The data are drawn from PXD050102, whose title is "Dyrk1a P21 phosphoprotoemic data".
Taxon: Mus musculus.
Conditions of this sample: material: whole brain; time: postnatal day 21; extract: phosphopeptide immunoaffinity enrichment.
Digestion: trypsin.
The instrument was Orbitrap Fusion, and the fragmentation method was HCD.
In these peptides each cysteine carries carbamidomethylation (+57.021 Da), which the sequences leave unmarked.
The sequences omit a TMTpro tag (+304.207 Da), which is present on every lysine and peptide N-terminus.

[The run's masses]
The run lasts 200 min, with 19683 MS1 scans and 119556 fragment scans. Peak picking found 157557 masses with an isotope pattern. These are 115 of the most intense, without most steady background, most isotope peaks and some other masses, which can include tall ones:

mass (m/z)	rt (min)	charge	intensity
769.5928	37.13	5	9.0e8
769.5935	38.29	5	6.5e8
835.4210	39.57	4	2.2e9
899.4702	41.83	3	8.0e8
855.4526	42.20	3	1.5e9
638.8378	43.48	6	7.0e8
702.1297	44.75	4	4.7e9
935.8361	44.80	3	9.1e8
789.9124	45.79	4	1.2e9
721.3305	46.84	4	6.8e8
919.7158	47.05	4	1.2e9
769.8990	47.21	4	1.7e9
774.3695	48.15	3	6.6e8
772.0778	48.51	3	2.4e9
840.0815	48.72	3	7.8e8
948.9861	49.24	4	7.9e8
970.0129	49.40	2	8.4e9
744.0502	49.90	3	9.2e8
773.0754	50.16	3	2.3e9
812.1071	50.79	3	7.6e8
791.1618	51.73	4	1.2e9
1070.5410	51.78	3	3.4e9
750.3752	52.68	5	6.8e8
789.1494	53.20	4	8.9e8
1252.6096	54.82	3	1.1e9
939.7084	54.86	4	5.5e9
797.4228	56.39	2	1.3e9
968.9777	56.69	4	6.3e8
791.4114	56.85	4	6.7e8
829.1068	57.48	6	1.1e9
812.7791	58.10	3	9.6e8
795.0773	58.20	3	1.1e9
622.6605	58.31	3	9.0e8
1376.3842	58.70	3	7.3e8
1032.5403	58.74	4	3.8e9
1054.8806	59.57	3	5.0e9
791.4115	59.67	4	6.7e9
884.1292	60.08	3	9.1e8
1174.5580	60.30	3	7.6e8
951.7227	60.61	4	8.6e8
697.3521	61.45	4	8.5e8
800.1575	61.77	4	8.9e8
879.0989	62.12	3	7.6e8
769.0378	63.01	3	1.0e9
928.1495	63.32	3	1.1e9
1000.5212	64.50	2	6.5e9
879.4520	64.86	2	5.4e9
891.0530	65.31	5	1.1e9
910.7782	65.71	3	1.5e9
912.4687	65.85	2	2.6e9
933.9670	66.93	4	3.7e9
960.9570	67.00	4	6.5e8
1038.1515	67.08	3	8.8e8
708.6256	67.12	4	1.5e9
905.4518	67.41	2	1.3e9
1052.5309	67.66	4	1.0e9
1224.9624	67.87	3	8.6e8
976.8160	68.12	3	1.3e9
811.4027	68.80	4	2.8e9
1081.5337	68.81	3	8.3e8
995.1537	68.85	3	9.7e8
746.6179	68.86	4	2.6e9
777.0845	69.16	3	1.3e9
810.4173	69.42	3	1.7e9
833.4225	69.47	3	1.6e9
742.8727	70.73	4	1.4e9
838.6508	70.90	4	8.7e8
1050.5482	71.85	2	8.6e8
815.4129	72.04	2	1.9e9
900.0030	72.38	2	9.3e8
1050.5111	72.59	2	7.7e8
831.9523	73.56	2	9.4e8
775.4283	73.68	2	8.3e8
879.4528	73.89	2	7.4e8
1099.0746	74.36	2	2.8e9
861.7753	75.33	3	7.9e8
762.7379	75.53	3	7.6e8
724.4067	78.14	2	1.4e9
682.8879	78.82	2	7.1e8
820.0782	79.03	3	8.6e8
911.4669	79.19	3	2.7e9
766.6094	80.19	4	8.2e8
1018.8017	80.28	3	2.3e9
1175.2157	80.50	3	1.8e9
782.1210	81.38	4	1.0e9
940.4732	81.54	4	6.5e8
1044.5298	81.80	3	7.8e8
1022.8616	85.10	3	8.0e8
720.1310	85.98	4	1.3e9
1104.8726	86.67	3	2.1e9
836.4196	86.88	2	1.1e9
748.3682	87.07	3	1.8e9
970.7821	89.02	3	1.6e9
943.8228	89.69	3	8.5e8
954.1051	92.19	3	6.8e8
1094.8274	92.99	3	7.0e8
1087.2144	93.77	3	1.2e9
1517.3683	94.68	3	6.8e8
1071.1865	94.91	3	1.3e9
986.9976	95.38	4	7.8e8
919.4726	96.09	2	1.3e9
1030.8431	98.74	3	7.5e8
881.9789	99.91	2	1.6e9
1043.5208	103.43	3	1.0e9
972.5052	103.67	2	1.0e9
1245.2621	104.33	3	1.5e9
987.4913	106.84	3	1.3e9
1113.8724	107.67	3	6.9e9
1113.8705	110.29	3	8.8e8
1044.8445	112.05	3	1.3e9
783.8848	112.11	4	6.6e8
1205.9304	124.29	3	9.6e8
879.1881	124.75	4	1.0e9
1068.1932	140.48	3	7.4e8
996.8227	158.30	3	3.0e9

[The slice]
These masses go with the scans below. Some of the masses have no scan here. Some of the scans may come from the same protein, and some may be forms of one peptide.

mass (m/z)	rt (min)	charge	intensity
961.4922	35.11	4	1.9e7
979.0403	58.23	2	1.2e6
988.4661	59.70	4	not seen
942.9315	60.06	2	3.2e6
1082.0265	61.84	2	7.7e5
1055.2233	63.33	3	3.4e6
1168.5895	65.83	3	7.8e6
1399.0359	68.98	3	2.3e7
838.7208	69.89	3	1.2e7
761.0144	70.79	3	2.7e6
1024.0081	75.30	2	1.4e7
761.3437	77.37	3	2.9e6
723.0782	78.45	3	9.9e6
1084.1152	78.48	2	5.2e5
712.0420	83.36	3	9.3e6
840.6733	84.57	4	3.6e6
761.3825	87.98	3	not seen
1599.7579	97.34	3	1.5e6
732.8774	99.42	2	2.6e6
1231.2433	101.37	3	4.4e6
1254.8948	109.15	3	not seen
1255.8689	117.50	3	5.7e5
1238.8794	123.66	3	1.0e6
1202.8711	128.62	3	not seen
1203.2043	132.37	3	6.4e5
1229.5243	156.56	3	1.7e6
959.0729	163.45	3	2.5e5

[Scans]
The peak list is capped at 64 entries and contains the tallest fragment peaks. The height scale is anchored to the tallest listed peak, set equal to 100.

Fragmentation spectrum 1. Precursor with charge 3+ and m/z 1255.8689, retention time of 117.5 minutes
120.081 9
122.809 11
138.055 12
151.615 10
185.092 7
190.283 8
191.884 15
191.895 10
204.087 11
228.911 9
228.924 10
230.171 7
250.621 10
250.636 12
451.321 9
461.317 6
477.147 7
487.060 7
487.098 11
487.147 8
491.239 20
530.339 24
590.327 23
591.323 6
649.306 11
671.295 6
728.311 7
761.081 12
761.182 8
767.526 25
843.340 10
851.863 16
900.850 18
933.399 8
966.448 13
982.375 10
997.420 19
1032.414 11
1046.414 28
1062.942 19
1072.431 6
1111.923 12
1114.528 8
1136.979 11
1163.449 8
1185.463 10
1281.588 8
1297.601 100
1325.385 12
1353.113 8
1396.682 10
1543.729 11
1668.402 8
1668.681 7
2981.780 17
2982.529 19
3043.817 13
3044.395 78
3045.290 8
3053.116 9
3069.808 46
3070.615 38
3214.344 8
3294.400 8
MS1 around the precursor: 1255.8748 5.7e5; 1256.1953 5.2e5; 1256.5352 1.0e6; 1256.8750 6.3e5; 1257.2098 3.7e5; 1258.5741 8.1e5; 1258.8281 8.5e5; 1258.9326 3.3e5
Call: RS[+79.9663]PQENEDDDDDYQMFVPSFSSSDLNSTR
Assignment confidence: strong, 90%
From: Pleckstrin homology domain containing, family G (with RhoGef domain) member 1 (Plekhg1, A0A5F8MPP0)
Annotated peaks: 120.081 is imm F | 461.317 is b1 | 530.339 is b2-H3PO4 | 590.327 is y5 | 649.306 is y12^2 | 728.311 is b9^2 | 843.340 is b11^2 | 851.863 is b12-H3PO4^2 | 900.850 is b12^2 | 933.399 is b13-H3PO4^2 | 966.448 is y9 | 982.375 is b13^2 | 997.420 is b14-H3PO4^2 | 1046.414 is b14^2 | 1062.942 is b15-H3PO4^2 | 1111.923 is b15^2 | 1185.463 is b16^2 | 1297.601 is y12 | 1396.682 is y13 | 1543.729 is y14

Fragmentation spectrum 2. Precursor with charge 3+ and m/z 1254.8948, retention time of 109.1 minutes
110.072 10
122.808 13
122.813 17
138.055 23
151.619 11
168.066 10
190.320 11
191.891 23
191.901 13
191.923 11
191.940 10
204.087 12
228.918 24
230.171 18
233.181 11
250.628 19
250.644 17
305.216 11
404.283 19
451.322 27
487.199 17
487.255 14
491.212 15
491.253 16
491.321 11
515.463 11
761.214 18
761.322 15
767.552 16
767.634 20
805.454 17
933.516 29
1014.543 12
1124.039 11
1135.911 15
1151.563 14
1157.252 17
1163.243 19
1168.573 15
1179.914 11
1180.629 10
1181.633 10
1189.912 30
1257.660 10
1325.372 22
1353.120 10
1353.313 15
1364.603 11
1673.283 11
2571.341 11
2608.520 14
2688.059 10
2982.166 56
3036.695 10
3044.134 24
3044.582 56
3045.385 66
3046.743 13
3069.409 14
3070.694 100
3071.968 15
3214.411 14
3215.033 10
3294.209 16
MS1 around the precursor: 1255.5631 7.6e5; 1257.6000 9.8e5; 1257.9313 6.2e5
Call: no reliable match

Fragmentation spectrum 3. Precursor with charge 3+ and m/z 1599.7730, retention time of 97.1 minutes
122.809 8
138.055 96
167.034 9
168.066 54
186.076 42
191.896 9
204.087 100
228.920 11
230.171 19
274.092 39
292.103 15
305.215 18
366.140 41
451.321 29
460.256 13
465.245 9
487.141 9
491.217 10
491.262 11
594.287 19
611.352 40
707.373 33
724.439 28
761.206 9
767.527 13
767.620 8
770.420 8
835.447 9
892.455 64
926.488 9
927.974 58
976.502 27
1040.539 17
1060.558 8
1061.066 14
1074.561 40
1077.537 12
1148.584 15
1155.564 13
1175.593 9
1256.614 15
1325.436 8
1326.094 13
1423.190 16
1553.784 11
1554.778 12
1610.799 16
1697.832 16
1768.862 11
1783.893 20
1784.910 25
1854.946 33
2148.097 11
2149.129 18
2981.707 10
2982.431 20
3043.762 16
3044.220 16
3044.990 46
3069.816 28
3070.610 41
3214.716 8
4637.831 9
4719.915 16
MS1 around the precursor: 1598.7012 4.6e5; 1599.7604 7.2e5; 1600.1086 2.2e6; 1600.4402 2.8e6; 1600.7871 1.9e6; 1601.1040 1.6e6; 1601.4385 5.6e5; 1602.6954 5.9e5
Call: CELPSSKEEDAPPVPS[+79.9663]PTSCTAASGPSLTDNSDICK
Assignment confidence: weak, 60%
Runners-up: CELPSSKEEDAPPVPSPTS[+79.9663]CTAASGPSLTDNSDICK [very weak, 20%]; CELPSSKEEDAPPVPSPT[+79.9663]SCTAASGPSLTDNSDICK [very weak, 10%]; CELPSSKEEDAPPVPSPTSCT[+79.9663]AASGPSLTDNSDICK [very weak, 10%]
Localization is not certain.
From: Eukaryotic translation initiation factor 4 gamma 3 (Eif4g3, Q80XI3)
Annotated peaks, assuming the first: 305.215 is cleaved tag | 451.321 is y1 | 465.245 is b1 | 594.287 is b2 | 611.352 is y2 | 707.373 is b3 | 724.439 is y3 | 770.420 is b8^2 | 892.455 is b10^2 | 926.488 is y5 | 927.974 is b11^2 | 976.502 is b12^2 | 1040.539 is y6 | 1074.561 is b14^2 | 1155.564 is y7 | 1256.614 is y8 | 1423.190 is y25-H3PO4^2 | 1553.784 is y11 | 1554.778 is y11 isotope | 1610.799 is y12 | 1697.832 is y13 | 1768.862 is y14 | 1783.893 is b10 | 1784.910 is b10 isotope | 1854.946 is b11 | 2148.097 is b14

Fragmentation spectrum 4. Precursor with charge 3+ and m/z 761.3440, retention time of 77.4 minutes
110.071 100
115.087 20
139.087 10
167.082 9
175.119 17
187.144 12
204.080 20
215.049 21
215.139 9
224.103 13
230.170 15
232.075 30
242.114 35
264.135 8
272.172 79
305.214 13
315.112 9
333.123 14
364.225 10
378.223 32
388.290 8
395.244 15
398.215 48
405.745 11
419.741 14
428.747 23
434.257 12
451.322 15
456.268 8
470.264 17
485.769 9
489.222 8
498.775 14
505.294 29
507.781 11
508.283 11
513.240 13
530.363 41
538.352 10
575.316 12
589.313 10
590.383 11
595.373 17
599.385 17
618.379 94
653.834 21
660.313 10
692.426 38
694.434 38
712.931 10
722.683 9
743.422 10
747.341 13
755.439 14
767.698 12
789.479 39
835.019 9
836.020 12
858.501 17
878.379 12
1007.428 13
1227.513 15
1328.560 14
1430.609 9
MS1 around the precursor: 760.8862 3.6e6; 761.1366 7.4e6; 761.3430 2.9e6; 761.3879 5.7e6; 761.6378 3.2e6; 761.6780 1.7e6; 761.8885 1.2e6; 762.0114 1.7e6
Call: EALHTTGYEMS[+79.9663]FN[+0.9840]GSPR
Assignment confidence: strong, 90%
From: Actin-binding LIM protein 3 (Ablim3, Q69ZX8)
Annotated peaks: 110.071 is imm H | 175.119 is y1 | 224.103 is internal-GSP-H2O | 242.114 is internal-GSP | 272.172 is y2 | 305.214 is cleaved tag | 378.223 is b4^2 | 398.215 is y4-H2O | 419.741 is b5-H2O^2 | 428.747 is b5^2 | 434.257 is b1 | 470.264 is b6-H2O^2 | 498.775 is b7-H2O^2 | 505.294 is b2 | 507.781 is b7^2 | 508.283 is b7^2 isotope | 513.240 is y5-H2O | 589.313 is b8^2 | 590.383 is a3 | 618.379 is b3 | 653.834 is b9^2 | 660.313 is y6-H2O | 747.341 is y7-H3PO4 | 755.439 is b4 | 878.379 is y8-H3PO4 | 1007.428 is y9-H3PO4 | 1227.513 is y11-H3PO4 | 1328.560 is y12-H3PO4

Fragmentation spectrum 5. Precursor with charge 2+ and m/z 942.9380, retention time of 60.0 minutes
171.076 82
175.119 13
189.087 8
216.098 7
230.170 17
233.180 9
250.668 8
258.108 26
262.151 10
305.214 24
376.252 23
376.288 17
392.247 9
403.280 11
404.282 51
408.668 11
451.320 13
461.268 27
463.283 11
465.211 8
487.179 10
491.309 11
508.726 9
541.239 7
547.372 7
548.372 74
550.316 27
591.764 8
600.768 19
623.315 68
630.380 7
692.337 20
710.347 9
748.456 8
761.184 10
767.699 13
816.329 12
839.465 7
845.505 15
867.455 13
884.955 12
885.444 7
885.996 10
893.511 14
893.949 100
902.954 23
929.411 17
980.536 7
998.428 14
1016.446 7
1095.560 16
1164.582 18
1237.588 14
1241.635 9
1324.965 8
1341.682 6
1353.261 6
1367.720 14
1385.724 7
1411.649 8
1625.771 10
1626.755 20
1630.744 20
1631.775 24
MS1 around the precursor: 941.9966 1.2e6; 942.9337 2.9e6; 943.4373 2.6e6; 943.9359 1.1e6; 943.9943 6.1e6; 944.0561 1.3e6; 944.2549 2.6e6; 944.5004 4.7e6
Call: ASSPGYIDS[+79.9663]PTYSR
Assignment confidence: very strong, 99%
From: Actin-binding LIM protein 3 (Ablim3, Q69ZX8)
Annotated peaks: 175.119 is y1 | 262.151 is y2 | 305.214 is cleaved tag | 376.252 is b1 | 463.283 is b2 | 550.316 is b3 | 623.315 is y5 | 692.337 is y6-H3PO4 | 867.455 is b6 | 893.949 is parent-H3PO4^2 | 980.536 is b7 | 1095.560 is b8 | 1164.582 is b9-H3PO4 | 1237.588 is y11-H3PO4 | 1411.649 is y13-H3PO4

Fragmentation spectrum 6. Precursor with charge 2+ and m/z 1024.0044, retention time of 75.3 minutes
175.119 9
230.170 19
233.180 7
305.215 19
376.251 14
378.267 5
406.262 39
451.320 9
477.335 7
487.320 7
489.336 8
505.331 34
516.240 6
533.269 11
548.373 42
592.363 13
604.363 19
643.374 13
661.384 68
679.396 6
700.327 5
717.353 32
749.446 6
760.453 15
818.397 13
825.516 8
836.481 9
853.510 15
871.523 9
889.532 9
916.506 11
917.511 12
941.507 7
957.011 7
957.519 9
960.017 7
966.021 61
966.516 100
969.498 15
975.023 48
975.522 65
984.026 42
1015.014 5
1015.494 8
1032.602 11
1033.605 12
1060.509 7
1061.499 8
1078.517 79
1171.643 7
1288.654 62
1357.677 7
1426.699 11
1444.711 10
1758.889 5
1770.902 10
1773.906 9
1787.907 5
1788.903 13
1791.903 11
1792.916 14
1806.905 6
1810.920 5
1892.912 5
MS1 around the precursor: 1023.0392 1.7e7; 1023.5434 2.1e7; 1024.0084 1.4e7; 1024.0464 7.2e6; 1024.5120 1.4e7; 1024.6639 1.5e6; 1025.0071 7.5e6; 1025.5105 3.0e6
Call: TVSS[+79.9663]PIPYTPSPSSSR
Assignment confidence: very strong, 99%
From: Coiled-coil domain-containing protein 6 (Ccdc6, D3YZP9)
Annotated peaks: 175.119 is y1 | 305.215 is cleaved tag | 378.267 is a1 | 406.262 is b1 | 477.335 is a2 | 487.320 is b2-H2O | 505.331 is b2 | 516.240 is y5-NH3 | 533.269 is y5 | 592.363 is b3 | 661.384 is b4-H3PO4 | 700.327 is y7-NH3 | 717.353 is y7 | 818.397 is y8 | 871.523 is b6-H3PO4 | 941.507 is a6 | 969.498 is b6 | 975.023 is parent-H3PO4^2 | 975.522 is parent-H3PO4^2 isotope | 1015.494 is parent-NH3^2 | 1060.509 is y10-H2O | 1061.499 is y10-NH3 | 1078.517 is y10 | 1288.654 is y12 | 1357.677 is y13-H3PO4 | 1444.711 is y14-H3PO4

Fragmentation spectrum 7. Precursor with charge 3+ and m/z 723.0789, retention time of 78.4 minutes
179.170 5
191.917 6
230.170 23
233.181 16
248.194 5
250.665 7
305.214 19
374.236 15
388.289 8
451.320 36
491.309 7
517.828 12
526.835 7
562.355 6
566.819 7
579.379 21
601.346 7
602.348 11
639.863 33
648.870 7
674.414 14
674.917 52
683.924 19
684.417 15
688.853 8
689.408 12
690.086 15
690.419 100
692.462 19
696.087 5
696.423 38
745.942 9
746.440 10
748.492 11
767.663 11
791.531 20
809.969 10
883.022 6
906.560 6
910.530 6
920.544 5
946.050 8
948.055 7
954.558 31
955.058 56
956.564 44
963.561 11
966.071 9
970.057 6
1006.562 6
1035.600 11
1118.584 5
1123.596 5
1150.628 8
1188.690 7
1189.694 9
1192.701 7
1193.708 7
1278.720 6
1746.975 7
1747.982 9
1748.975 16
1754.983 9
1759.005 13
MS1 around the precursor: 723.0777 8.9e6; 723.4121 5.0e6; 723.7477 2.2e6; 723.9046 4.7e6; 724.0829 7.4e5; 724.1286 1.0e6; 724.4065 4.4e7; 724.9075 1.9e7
Call: S[+79.9663]LKDEDVLQK
Assignment confidence: very strong, 99%
From: Very-long-chain enoyl-CoA reductase (Tecr, Q9CY27)
Annotated peaks: 305.214 is cleaved tag | 451.320 is y1 | 517.828 is b4-H3PO4^2 | 562.355 is y2-NH3 | 566.819 is b4^2 | 579.379 is y2 | 639.863 is b6-H3PO4^2 | 688.853 is b6^2 | 690.419 is parent-H3PO4^3 | 692.462 is y3 | 745.942 is b8-H3PO4^2 | 746.440 is b8-H3PO4^2 isotope | 791.531 is y4 | 809.969 is b9-H3PO4^2 | 906.560 is y5 | 1035.600 is y6 | 1150.628 is y7 | 1278.720 is b6-H3PO4

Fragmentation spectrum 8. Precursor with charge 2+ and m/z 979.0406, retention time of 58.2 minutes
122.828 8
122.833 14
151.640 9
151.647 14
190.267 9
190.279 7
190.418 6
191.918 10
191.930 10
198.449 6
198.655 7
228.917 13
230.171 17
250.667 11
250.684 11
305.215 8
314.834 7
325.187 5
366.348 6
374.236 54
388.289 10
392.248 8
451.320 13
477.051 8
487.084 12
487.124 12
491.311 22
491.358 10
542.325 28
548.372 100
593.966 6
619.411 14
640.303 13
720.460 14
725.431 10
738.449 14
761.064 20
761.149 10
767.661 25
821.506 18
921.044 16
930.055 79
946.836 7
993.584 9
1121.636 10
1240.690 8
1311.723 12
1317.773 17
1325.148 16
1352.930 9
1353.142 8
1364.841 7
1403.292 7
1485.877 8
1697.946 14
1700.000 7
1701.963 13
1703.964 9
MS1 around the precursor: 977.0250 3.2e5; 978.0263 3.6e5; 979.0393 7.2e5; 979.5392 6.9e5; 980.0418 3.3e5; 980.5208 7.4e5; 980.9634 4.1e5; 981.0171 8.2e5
Call: S[+79.9663]PAPVQTATTAPK
Assignment confidence: very strong, 99%
From: Eukaryotic translation initiation factor 4 gamma 3 (Eif4g3, Q80XI3)
Annotated peaks: 305.215 is cleaved tag | 325.187 is internal-PVQ | 451.320 is y1 | 542.325 is b3-H3PO4 | 548.372 is y2 | 619.411 is y3 | 640.303 is b3 | 720.460 is y4 | 738.449 is b5-H3PO4 | 821.506 is y5 | 930.055 is parent-H3PO4^2 | 993.584 is y7 | 1121.636 is y8 | 1240.690 is b10-H3PO4 | 1311.723 is b11-H3PO4 | 1317.773 is y10 | 1485.877 is y12

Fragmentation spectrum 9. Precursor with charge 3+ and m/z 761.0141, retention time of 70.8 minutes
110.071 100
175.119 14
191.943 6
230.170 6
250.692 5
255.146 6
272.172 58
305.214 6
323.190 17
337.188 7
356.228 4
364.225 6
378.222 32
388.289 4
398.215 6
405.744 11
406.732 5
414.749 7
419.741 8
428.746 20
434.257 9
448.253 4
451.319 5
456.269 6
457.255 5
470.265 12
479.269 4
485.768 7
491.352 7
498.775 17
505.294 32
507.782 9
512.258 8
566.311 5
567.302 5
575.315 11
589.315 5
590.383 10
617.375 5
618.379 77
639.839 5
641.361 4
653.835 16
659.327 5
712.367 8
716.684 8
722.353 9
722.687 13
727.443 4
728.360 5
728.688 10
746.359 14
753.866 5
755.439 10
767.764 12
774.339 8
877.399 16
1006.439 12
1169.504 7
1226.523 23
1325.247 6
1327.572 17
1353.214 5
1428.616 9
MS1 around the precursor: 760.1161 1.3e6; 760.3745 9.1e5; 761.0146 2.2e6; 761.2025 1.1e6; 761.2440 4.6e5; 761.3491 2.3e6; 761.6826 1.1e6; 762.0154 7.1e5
Against scan 4, this peptide measures about 0.99 Da lighter. The peaks in common include scan 4's b4, b4^2, b5^2, b7^2, b8^2, b9^2, y1 and y2.
Call: EALHTTGYEMSFNGS[+79.9663]PR
Assignment confidence: very strong, 99%
From: Actin-binding LIM protein 3 (Ablim3, Q69ZX8)
Annotated peaks: 110.071 is imm H | 175.119 is y1 | 255.146 is y2-NH3 | 272.172 is y2 | 305.214 is cleaved tag | 378.222 is b4^2 | 398.215 is y4-H3PO4 | 419.741 is b5-H2O^2 | 428.746 is b5^2 | 434.257 is b1 | 470.265 is b6-H2O^2 | 479.269 is b6^2 | 498.775 is b7-H2O^2 | 505.294 is b2 | 507.782 is b7^2 | 512.258 is y5-H3PO4 | 589.315 is b8^2 | 590.383 is a3 | 618.379 is b3 | 653.835 is b9^2 | 659.327 is y6-H3PO4 | 727.443 is a4 | 728.360 is parent-H3PO4^3 | 728.688 is parent-H3PO4^3 isotope | 746.359 is y7-H3PO4 | 753.866 is b11-H2O^2 | 755.439 is b4 | 877.399 is y8-H3PO4 | 1006.439 is y9-H3PO4 | 1169.504 is y10-H3PO4 | 1226.523 is y11-H3PO4 | 1327.572 is y12-H3PO4 | 1428.616 is y13-H3PO4

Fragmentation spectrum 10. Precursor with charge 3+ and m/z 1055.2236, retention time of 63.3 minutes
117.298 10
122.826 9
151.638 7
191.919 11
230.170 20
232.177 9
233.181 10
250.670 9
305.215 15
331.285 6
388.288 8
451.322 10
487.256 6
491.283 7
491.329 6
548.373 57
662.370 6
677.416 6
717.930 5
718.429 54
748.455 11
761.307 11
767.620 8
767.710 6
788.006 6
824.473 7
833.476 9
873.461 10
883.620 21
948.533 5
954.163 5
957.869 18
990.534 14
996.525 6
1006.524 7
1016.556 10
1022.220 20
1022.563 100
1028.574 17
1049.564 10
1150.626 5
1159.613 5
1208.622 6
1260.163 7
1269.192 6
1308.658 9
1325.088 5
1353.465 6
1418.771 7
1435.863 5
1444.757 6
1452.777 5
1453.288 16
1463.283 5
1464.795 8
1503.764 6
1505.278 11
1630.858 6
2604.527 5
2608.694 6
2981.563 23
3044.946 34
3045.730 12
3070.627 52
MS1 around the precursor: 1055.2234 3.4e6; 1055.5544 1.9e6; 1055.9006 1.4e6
Call: TKEQTRT[+79.9663]PDEVLEAEAEPK
Assignment confidence: strong, 85%
From: Eukaryotic translation initiation factor 4 gamma 3 (Eif4g3, Q80XI3)
Annotated peaks: 305.215 is cleaved tag | 451.322 is y1 | 548.373 is y2 | 677.416 is y3 | 718.429 is b7-H3PO4^2 | 748.455 is y4 | 824.473 is b9-H3PO4^2 | 873.461 is b9^2 | 948.533 is y6 | 1022.563 is parent-H3PO4^3 | 1049.564 is parent-NH3^3 | 1208.622 is b15^2 | 1308.658 is b17^2 | 1418.771 is y10 | 1435.863 is b7-H3PO4

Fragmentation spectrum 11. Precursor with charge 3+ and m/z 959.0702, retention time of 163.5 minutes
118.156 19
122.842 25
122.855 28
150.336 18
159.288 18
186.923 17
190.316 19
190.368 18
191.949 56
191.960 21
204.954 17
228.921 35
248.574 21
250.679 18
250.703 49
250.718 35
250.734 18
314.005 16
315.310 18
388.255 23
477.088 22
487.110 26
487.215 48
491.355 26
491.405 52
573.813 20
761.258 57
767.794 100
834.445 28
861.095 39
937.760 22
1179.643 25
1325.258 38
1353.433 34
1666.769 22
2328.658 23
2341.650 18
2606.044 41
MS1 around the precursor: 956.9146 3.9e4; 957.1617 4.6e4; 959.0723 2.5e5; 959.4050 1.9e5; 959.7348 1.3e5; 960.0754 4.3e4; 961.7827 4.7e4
Call: none found

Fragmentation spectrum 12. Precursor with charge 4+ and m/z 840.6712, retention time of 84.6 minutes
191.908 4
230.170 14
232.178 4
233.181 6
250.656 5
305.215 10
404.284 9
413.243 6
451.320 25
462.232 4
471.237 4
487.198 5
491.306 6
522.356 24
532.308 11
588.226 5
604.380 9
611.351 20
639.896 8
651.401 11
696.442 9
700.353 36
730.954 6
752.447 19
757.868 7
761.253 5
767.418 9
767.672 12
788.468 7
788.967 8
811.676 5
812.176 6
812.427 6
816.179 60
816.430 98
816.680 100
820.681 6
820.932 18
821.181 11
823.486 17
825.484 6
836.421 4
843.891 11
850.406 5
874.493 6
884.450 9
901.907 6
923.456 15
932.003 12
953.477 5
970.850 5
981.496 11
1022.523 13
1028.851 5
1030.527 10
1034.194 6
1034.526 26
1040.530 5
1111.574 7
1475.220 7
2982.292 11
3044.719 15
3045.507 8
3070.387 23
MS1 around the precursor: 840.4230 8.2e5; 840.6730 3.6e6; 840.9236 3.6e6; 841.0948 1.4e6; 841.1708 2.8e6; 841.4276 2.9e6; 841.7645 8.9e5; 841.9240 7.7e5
Call: VLKEEALS[+79.9663]DGDDFRDSPADCK
Assignment confidence: very strong, 98%
From: DNA repair protein complementing XP-C cells homolog (Xpc, P51612)
Annotated peaks: 305.215 is cleaved tag | 404.284 is b1 | 451.320 is y1 | 604.380 is b5^2 | 611.351 is y2 | 639.896 is b6^2 | 696.442 is b7^2 | 700.353 is y9^2 | 730.954 is b8-H3PO4^2 | 757.868 is y10^2 | 788.468 is b9-H3PO4^2 | 788.967 is b9-H3PO4^2 isotope | 816.179 is parent-H3PO4^4 | 816.430 is parent-H3PO4^4 isotope | 816.680 is parent-H3PO4^4 2nd isotope | 836.421 is parent-NH3^4 | 843.891 is y12^2 | 874.493 is b11-H3PO4^2 | 932.003 is b12-H3PO4^2 | 981.496 is y6

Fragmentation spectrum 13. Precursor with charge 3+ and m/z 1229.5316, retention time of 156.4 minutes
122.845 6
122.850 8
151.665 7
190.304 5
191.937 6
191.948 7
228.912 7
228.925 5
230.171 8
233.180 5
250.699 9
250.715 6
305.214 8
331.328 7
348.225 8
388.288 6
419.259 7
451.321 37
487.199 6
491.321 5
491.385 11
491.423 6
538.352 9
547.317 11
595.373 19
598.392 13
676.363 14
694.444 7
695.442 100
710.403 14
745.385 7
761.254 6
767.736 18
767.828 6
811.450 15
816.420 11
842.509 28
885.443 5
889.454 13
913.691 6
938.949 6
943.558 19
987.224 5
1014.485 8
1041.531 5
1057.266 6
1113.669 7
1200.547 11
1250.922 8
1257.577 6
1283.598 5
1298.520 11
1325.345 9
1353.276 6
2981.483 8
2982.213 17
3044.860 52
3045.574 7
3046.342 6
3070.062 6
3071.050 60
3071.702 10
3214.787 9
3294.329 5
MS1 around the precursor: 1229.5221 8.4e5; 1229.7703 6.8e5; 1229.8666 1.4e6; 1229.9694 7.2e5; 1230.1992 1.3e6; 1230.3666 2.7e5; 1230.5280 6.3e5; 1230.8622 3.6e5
Call: NGAES[+79.9663]AS[+79.9663]EGEGGDGNSGSADSSADGLTFPFK
Assignment confidence: moderate, 70%
From: Eukaryotic translation initiation factor 4 gamma 3 (Eif4g3, Q80XI3), if the peptide is right
Annotated peaks: 305.214 is cleaved tag | 348.225 is y3^2 | 419.259 is b1 | 451.321 is y1 | 547.317 is b3 | 598.392 is y2 | 676.363 is b4 | 695.442 is y3 | 745.385 is b5-H3PO4 | 816.420 is b6-H3PO4 | 842.509 is y4 | 943.558 is y5 | 1113.669 is y7 | 1298.520 is b10-H3PO4

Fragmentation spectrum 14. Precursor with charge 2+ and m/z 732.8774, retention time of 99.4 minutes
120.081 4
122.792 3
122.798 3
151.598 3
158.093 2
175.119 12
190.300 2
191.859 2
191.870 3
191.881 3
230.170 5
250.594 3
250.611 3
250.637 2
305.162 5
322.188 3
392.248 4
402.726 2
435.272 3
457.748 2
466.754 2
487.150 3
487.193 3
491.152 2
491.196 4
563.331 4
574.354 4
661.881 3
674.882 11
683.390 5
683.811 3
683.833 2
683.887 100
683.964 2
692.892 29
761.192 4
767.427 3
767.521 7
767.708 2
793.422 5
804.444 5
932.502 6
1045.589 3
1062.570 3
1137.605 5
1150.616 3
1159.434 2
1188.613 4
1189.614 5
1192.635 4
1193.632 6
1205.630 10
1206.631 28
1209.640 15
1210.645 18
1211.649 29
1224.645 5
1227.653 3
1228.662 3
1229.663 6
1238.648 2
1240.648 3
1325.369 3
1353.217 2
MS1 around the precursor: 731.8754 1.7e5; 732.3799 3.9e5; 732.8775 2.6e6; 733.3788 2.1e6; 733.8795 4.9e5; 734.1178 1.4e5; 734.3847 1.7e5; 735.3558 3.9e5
Call: SLS[+79.9663]TEQLFR
Assignment confidence: very strong, 98%
From: Armadillo repeat-containing protein 8 (Armc8, Q9DBR3)
Annotated peaks: 120.081 is imm F | 158.093 is y1-NH3 | 175.119 is y1 | 305.162 is y2-NH3 | 322.188 is y2 | 392.248 is b1 | 435.272 is y3 | 563.331 is y4 | 574.354 is b3-H3PO4 | 683.887 is parent-H3PO4^2 | 793.422 is y6 | 804.444 is b5-H3PO4 | 932.502 is b6-H3PO4 | 1045.589 is b7-H3PO4

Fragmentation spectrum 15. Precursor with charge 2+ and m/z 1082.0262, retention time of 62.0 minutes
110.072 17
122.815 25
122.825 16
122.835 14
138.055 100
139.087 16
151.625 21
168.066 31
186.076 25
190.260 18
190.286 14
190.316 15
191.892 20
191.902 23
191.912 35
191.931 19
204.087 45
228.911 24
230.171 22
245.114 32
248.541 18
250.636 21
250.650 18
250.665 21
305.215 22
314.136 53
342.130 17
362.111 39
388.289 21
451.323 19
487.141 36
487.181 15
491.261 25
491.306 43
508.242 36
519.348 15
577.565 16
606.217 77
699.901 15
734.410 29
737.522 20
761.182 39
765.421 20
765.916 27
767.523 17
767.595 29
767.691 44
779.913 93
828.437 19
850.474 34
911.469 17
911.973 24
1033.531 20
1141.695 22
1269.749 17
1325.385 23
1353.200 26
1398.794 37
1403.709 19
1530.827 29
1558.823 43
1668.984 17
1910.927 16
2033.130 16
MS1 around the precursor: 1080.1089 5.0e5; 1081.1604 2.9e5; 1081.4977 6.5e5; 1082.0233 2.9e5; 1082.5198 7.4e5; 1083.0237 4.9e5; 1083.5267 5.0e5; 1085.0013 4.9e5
Call: no reliable match

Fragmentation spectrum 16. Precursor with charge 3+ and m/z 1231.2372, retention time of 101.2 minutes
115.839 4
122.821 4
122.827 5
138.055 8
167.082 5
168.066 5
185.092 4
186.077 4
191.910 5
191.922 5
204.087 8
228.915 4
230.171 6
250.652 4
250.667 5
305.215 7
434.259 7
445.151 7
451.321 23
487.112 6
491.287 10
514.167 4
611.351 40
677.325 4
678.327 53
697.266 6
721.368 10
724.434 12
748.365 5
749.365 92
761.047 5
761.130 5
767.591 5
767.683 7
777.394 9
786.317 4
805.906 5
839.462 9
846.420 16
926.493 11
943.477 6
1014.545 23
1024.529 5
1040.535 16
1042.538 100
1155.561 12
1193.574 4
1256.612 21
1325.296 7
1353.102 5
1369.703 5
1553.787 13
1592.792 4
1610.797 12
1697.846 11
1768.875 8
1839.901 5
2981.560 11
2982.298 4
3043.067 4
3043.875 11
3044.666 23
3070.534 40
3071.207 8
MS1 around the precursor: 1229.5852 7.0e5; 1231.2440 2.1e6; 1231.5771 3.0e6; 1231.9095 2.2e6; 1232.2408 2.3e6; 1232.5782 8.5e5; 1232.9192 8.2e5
Call: EEDAPPVPS[+79.9663]PTSCTAASGPSLTDNSDICK
Assignment confidence: strong, 95%
From: Eukaryotic translation initiation factor 4 gamma 3 (Eif4g3, Q80XI3)
Annotated peaks: 167.082 is internal-PS-H2O | 185.092 is internal-PS | 305.215 is cleaved tag | 434.259 is b1 | 451.321 is y1 | 611.351 is y2 | 678.327 is b3 | 721.368 is a4 | 724.434 is y3 | 749.365 is b4 | 777.394 is y11^2 | 805.906 is y12^2 | 839.462 is y4 | 846.420 is b5 | 926.493 is y5 | 943.477 is b6 | 1014.545 is a7 | 1024.529 is b7-H2O | 1040.535 is y6 | 1042.538 is b7 | 1155.561 is y7 | 1193.574 is y20^2 | 1256.612 is y8 | 1369.703 is y9 | 1553.787 is y11 | 1592.792 is y12-H2O | 1610.797 is y12 | 1697.846 is y13 | 1768.875 is y14 | 1839.901 is y15

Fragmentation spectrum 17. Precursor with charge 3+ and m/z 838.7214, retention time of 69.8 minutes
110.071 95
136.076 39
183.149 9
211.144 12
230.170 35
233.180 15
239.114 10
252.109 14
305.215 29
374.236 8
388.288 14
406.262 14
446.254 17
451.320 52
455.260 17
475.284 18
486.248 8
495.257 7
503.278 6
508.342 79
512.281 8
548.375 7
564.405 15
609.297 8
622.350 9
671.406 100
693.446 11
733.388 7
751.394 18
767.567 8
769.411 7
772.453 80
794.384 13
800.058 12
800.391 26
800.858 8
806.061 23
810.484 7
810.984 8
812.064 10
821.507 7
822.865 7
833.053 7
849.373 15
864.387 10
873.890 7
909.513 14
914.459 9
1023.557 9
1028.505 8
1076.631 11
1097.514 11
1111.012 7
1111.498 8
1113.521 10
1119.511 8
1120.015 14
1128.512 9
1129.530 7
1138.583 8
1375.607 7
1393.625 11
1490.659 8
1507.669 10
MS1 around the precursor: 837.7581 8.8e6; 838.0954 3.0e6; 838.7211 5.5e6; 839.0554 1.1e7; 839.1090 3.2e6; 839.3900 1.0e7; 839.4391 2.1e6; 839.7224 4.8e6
Call: TS[+79.9663]FEYNSYDNHTYGK
Assignment confidence: very strong, 98%
From: Myelin transcription factor 1-like protein (Myt1l, P97500)
Annotated peaks: 110.071 is imm H | 136.076 is imm Y | 239.114 is internal-HT | 252.109 is internal-NH | 305.215 is cleaved tag | 406.262 is b1 | 446.254 is y5-H2O^2 | 451.320 is y1 | 455.260 is y5^2 | 475.284 is b2-H3PO4 | 503.278 is y6-H2O^2 | 508.342 is y2 | 512.281 is y6^2 | 622.350 is b3-H3PO4 | 671.406 is y3 | 751.394 is b4-H3PO4 | 772.453 is y4 | 806.061 is parent-H3PO4^3 | 822.865 is b11-H3PO4^2 | 833.053 is parent-NH3^3 | 849.373 is b4 | 909.513 is y5 | 914.459 is b5-H3PO4 | 1023.557 is y6 | 1028.505 is b6-H3PO4 | 1138.583 is y7 | 1393.625 is b9-H3PO4 | 1507.669 is b10-H3PO4

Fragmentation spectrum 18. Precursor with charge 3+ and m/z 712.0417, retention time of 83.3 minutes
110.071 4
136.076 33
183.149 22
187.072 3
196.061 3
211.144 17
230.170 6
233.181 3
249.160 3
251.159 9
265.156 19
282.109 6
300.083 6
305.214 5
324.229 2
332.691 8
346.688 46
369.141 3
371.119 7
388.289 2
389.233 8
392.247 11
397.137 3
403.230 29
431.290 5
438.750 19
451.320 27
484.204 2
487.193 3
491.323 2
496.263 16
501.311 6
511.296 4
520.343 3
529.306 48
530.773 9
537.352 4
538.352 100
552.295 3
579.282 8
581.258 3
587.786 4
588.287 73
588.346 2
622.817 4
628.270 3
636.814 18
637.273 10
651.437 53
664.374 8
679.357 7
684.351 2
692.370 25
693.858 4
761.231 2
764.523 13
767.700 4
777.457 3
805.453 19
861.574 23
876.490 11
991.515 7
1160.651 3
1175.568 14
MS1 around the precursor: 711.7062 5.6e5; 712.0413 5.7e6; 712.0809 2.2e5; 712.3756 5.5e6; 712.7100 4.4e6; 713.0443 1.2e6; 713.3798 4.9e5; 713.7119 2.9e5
Call: SHYLADS[+79.9663]DPLISK
Assignment confidence: very strong, 99%
From: Actin-binding LIM protein 3 (Ablim3, Q69ZX8)
Annotated peaks: 110.071 is imm H | 136.076 is imm Y | 183.149 is internal-PL-CO | 187.072 is internal-AD | 211.144 is internal-PL | 265.156 is b2^2 | 305.214 is cleaved tag | 324.229 is internal-PLI | 346.688 is b3^2 | 392.247 is b1 | 403.230 is b4^2 | 431.290 is y5^2 | 438.750 is b5^2 | 451.320 is y1 | 496.263 is b6^2 | 501.311 is a2 | 511.296 is b2-H2O | 520.343 is y2-H2O | 529.306 is b2 | 530.773 is b7-H3PO4^2 | 538.352 is y2 | 588.287 is b8-H3PO4^2 | 628.270 is b8-H2O^2 | 636.814 is b9-H3PO4^2 | 637.273 is b8^2 | 651.437 is y3 | 664.374 is a3 | 692.370 is b3 | 764.523 is y4 | 777.457 is a4 | 805.453 is b4 | 861.574 is y5 | 876.490 is b5 | 991.515 is b6 | 1160.651 is y8-H3PO4 | 1175.568 is b8-H3PO4

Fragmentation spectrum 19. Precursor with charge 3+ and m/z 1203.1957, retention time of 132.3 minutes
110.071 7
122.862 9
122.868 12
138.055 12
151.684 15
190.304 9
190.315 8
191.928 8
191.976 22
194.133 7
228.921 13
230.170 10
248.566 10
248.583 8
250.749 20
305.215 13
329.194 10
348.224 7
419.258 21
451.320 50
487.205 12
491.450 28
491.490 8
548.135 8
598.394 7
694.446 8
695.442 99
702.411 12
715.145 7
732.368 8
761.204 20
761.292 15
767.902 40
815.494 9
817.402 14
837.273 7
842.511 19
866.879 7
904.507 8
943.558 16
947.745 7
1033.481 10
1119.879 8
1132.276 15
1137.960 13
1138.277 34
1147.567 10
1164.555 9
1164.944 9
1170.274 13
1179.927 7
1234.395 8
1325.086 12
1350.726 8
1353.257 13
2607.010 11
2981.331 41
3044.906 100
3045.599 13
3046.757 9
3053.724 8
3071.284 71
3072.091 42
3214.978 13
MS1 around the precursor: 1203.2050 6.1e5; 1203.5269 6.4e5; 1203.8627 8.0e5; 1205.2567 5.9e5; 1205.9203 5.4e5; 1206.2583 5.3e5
Call: N[+0.9840]GAES[+79.9663]ASEGEGGDGNSGSADSSADGLTFPFK
Assignment confidence: weak, 55%
From: Eukaryotic translation initiation factor 4 gamma 3 (Eif4g3, Q80XI3), if the peptide is right
Annotated peaks: 305.215 is cleaved tag | 348.224 is y3^2 | 451.320 is y1 | 598.394 is y2 | 695.442 is y3 | 817.402 is b6-H3PO4 | 842.511 is y4 | 943.558 is y5 | 1033.481 is b8-H3PO4

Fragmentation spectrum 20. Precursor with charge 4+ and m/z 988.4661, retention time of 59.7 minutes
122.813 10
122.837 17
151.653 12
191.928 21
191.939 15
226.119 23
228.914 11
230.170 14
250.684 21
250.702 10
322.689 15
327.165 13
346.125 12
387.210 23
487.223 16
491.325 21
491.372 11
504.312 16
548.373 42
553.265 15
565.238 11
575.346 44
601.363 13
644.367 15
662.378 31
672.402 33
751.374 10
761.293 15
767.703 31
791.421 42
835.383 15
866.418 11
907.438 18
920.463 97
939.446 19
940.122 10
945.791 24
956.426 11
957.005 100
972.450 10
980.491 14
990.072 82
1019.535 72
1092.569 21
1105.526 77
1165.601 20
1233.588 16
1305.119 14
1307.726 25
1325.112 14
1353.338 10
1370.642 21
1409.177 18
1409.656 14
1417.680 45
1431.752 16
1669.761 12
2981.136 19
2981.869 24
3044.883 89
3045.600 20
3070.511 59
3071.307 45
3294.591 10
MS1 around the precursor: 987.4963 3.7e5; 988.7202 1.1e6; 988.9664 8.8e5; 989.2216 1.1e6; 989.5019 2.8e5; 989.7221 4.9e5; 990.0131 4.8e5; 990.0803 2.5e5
Call: AGAASEEVPQTSLSSARPGT[+79.9663]PSDHQPQEATQFER
Assignment confidence: very weak, 35%
Runners-up: AGAASEEVPQTS[+79.9663]LSSARPGTPSDHQPQEATQFER [very weak, 20%]; AGAASEEVPQTSLS[+79.9663]SARPGTPSDHQPQEATQFER [very weak, 15%]; AGAASEEVPQTSLSS[+79.9663]ARPGTPSDHQPQEATQFER [very weak, 10%]
Localization is not certain.
From: a variant or close relative of GRB10-interacting GYF protein 2 (Gigyf2, Q6Y7W8), if the peptide is right
Annotated peaks, assuming the first: 226.119 is y3^2 | 327.165 is internal-PQT | 346.125 is internal-SEE | 504.312 is b3 | 553.265 is y9^2 | 565.238 is internal-PSDHQ | 575.346 is b4 | 644.367 is b5-H2O | 662.378 is b5 | 751.374 is y6 | 791.421 is b6 | 835.383 is y14^2 | 920.463 is b7 | 1019.535 is b8 | 1092.569 is b20-H3PO4^2 | 1105.526 is y9 | 1233.588 is y10 | 1305.119 is y24-H3PO4^2 | 1370.642 is y11 | 1417.680 is y26-H3PO4^2 | 1669.761 is y14

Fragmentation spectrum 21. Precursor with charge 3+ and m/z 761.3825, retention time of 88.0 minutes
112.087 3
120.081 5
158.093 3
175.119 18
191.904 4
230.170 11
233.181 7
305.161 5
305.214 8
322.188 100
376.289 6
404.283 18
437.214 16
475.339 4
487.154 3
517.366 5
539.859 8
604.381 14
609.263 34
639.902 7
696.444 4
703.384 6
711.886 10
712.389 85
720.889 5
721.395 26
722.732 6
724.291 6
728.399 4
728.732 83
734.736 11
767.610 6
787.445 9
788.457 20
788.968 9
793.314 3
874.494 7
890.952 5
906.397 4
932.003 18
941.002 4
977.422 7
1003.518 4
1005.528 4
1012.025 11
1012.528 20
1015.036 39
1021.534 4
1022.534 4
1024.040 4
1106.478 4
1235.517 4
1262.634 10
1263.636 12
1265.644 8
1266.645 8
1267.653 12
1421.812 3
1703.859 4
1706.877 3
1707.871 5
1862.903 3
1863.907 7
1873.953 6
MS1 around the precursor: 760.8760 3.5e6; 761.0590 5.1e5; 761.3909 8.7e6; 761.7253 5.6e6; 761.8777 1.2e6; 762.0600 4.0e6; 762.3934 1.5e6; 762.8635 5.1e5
Relative to scan 12, the neutral mass is about 1077.53 Da lighter. Recurring here: that scan's b1, b5^2, b6^2 and b7^2.
Call: VLKEEALS[+79.9663]DGDDFR
Assignment confidence: strong, 90%
From: DNA repair protein complementing XP-C cells homolog (Xpc, P51612)
Annotated peaks: 112.087 is imm R-NH3 | 120.081 is imm F | 158.093 is y1-NH3 | 175.119 is y1 | 305.161 is y2-NH3 | 305.214 is cleaved tag | 322.188 is y2 | 376.289 is a1 | 404.283 is b1 | 437.214 is y3 | 475.339 is b3^2 | 517.366 is b2 | 539.859 is b4^2 | 604.381 is b5^2 | 609.263 is y5 | 639.902 is b6^2 | 696.444 is b7^2 | 724.291 is y6 | 728.732 is parent-H3PO4^3 | 793.314 is y7-H3PO4 | 874.494 is b11-H3PO4^2 | 890.952 is y13-H3PO4^2 | 906.397 is y8-H3PO4 | 932.003 is b12-H3PO4^2 | 1106.478 is y10-H3PO4 | 1235.517 is y11-H3PO4

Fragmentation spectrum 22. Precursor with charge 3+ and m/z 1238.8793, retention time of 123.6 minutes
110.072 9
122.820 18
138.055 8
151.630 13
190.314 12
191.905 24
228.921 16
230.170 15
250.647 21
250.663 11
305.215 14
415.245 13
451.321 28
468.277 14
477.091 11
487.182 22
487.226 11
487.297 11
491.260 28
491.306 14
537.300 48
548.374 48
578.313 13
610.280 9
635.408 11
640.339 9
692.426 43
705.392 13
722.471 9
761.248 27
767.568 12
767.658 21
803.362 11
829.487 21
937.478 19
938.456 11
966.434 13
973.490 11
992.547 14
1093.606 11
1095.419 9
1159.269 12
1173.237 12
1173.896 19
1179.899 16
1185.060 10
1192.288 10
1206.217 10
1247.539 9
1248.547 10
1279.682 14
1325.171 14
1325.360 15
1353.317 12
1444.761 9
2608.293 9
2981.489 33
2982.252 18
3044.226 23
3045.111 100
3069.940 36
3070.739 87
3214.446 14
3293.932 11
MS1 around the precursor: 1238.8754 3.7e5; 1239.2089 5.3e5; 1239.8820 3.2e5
Call: YS[+79.9663]PAYS[+79.9663]PDPYYASESEYWTYHGSPK isolated at M+1
Assignment confidence: very strong, 98%
From: Actin-binding LIM protein 3 (Ablim3, Q69ZX8)
Annotated peaks: 110.072 is imm H | 305.215 is cleaved tag | 415.245 is y5^2 | 451.321 is y1 | 468.277 is b1 | 537.300 is b2-H3PO4 | 548.374 is y2 | 635.408 is y3 | 640.339 is y8^2 | 692.426 is y4 | 705.392 is b4-H3PO4 | 803.362 is b4 | 829.487 is y5 | 966.434 is b5 | 992.547 is y6 | 1093.606 is y7 | 1185.060 is y17^2 | 1247.539 is b8-H3PO4 | 1248.547 is b8-H3PO4 isotope | 1279.682 is y8 | 2982.252 is y22

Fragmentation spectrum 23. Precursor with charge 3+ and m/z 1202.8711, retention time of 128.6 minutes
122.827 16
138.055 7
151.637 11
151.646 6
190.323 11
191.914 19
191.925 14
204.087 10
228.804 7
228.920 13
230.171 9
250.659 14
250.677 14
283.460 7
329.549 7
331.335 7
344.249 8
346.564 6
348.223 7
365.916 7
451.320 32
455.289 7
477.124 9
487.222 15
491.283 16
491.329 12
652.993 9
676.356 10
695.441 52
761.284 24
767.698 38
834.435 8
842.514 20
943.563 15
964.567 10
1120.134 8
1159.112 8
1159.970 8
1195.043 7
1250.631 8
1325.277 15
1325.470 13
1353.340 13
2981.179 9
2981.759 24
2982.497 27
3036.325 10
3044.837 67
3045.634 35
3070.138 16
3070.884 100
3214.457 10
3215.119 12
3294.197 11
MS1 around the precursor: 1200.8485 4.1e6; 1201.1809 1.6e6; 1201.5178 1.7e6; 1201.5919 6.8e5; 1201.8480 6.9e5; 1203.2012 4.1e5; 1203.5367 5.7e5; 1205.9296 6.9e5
Call: NGAESAS[+79.9663]EGEGGDGNSGSADSSADGLTFPFK
Assignment confidence: very weak, 35%
Runners-up: NGAESASEGEGGDGNSGSADS[+79.9663]SADGLTFPFK [very weak, 5%]; NGAESASEGEGGDGNS[+79.9663]GSADSSADGLTFPFK [very weak, 5%]
Localization is not certain.
From: Eukaryotic translation initiation factor 4 gamma 3 (Eif4g3, Q80XI3), if the peptide is right
Annotated peaks, assuming the first: 348.223 is y3^2 | 451.320 is y1 | 676.356 is b4 | 695.441 is y3 | 834.435 is b6 | 842.514 is y4 | 943.563 is y5

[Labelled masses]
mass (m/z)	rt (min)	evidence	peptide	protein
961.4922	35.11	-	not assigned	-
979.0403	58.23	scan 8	S[+79.9663]PAPVQTATTAPK	Eif4g3
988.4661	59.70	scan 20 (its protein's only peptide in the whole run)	AGAASEEVPQTSLSSARPGT[+79.9663]PSDHQPQEATQFER (only a guess)	a variant or close relative of Gigyf2, if the peptide is right (rests on one peptide)
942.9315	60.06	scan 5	ASSPGYIDS[+79.9663]PTYSR	Ablim3
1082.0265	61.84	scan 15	not assigned	-
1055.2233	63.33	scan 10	TKEQTRT[+79.9663]PDEVLEAEAEPK	Eif4g3
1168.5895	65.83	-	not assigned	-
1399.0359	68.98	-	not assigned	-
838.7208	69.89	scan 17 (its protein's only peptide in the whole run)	TS[+79.9663]FEYNSYDNHTYGK	Myt1l (rests on one peptide)
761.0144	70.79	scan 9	EALHTTGYEMSFNGS[+79.9663]PR	Ablim3
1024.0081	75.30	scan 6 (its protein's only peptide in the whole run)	TVSS[+79.9663]PIPYTPSPSSSR	Ccdc6 (rests on one peptide)
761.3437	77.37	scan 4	EALHTTGYEMS[+79.9663]FN[+0.9840]GSPR	Ablim3
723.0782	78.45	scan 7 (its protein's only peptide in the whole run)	S[+79.9663]LKDEDVLQK	Tecr (rests on one peptide)
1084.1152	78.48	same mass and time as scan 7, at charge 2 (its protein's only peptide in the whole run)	S[+79.9663]LKDEDVLQK	Tecr (rests on one peptide)
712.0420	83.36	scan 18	SHYLADS[+79.9663]DPLISK	Ablim3
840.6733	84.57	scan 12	VLKEEALS[+79.9663]DGDDFRDSPADCK	Xpc
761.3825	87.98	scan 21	VLKEEALS[+79.9663]DGDDFR	Xpc
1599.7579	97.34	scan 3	CELPSSKEEDAPPVPS[+79.9663]PTSCTAASGPSLTDNSDICK (site uncertain)	Eif4g3
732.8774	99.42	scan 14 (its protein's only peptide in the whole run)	SLS[+79.9663]TEQLFR	Armc8 (rests on one peptide)
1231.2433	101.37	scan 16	EEDAPPVPS[+79.9663]PTSCTAASGPSLTDNSDICK	Eif4g3
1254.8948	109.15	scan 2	not assigned	-
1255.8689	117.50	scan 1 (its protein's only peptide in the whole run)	RS[+79.9663]PQENEDDDDDYQMFVPSFSSSDLNSTR	Plekhg1 (rests on one peptide)
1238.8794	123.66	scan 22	YS[+79.9663]PAYS[+79.9663]PDPYYASESEYWTYHGSPK isolated at M+1	Ablim3
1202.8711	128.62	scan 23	NGAESAS[+79.9663]EGEGGDGNSGSADSSADGLTFPFK (only a guess)	Eif4g3, if the peptide is right
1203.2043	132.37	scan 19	N[+0.9840]GAES[+79.9663]ASEGEGGDGNSGSADSSADGLTFPFK (uncertain)	Eif4g3, if the peptide is right
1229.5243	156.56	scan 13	NGAES[+79.9663]AS[+79.9663]EGEGGDGNSGSADSSADGLTFPFK (uncertain)	Eif4g3, if the peptide is right
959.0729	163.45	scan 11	not assigned	-

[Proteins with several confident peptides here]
- Scans 3, 8, 10 and 16: 4 peptides of Eukaryotic translation initiation factor 4 gamma 3 (Eif4g3, Q80XI3). These scans cover residues 299-334, 490-502 and 507-525 of its 1579 residues. Scans 13, 19 and 23 may belong here too.
- Scans 4, 5, 9, 18 and 22: 4 peptides of Actin-binding LIM protein 3 (Ablim3, Q69ZX8). These scans cover residues 371-384, 470-494 and 552-581 of its 682 residues.
- Scans 12 and 21: 2 peptides of DNA repair protein complementing XP-C cells homolog (Xpc, P51612). These scans cover residues 86-106 of its 930 residues.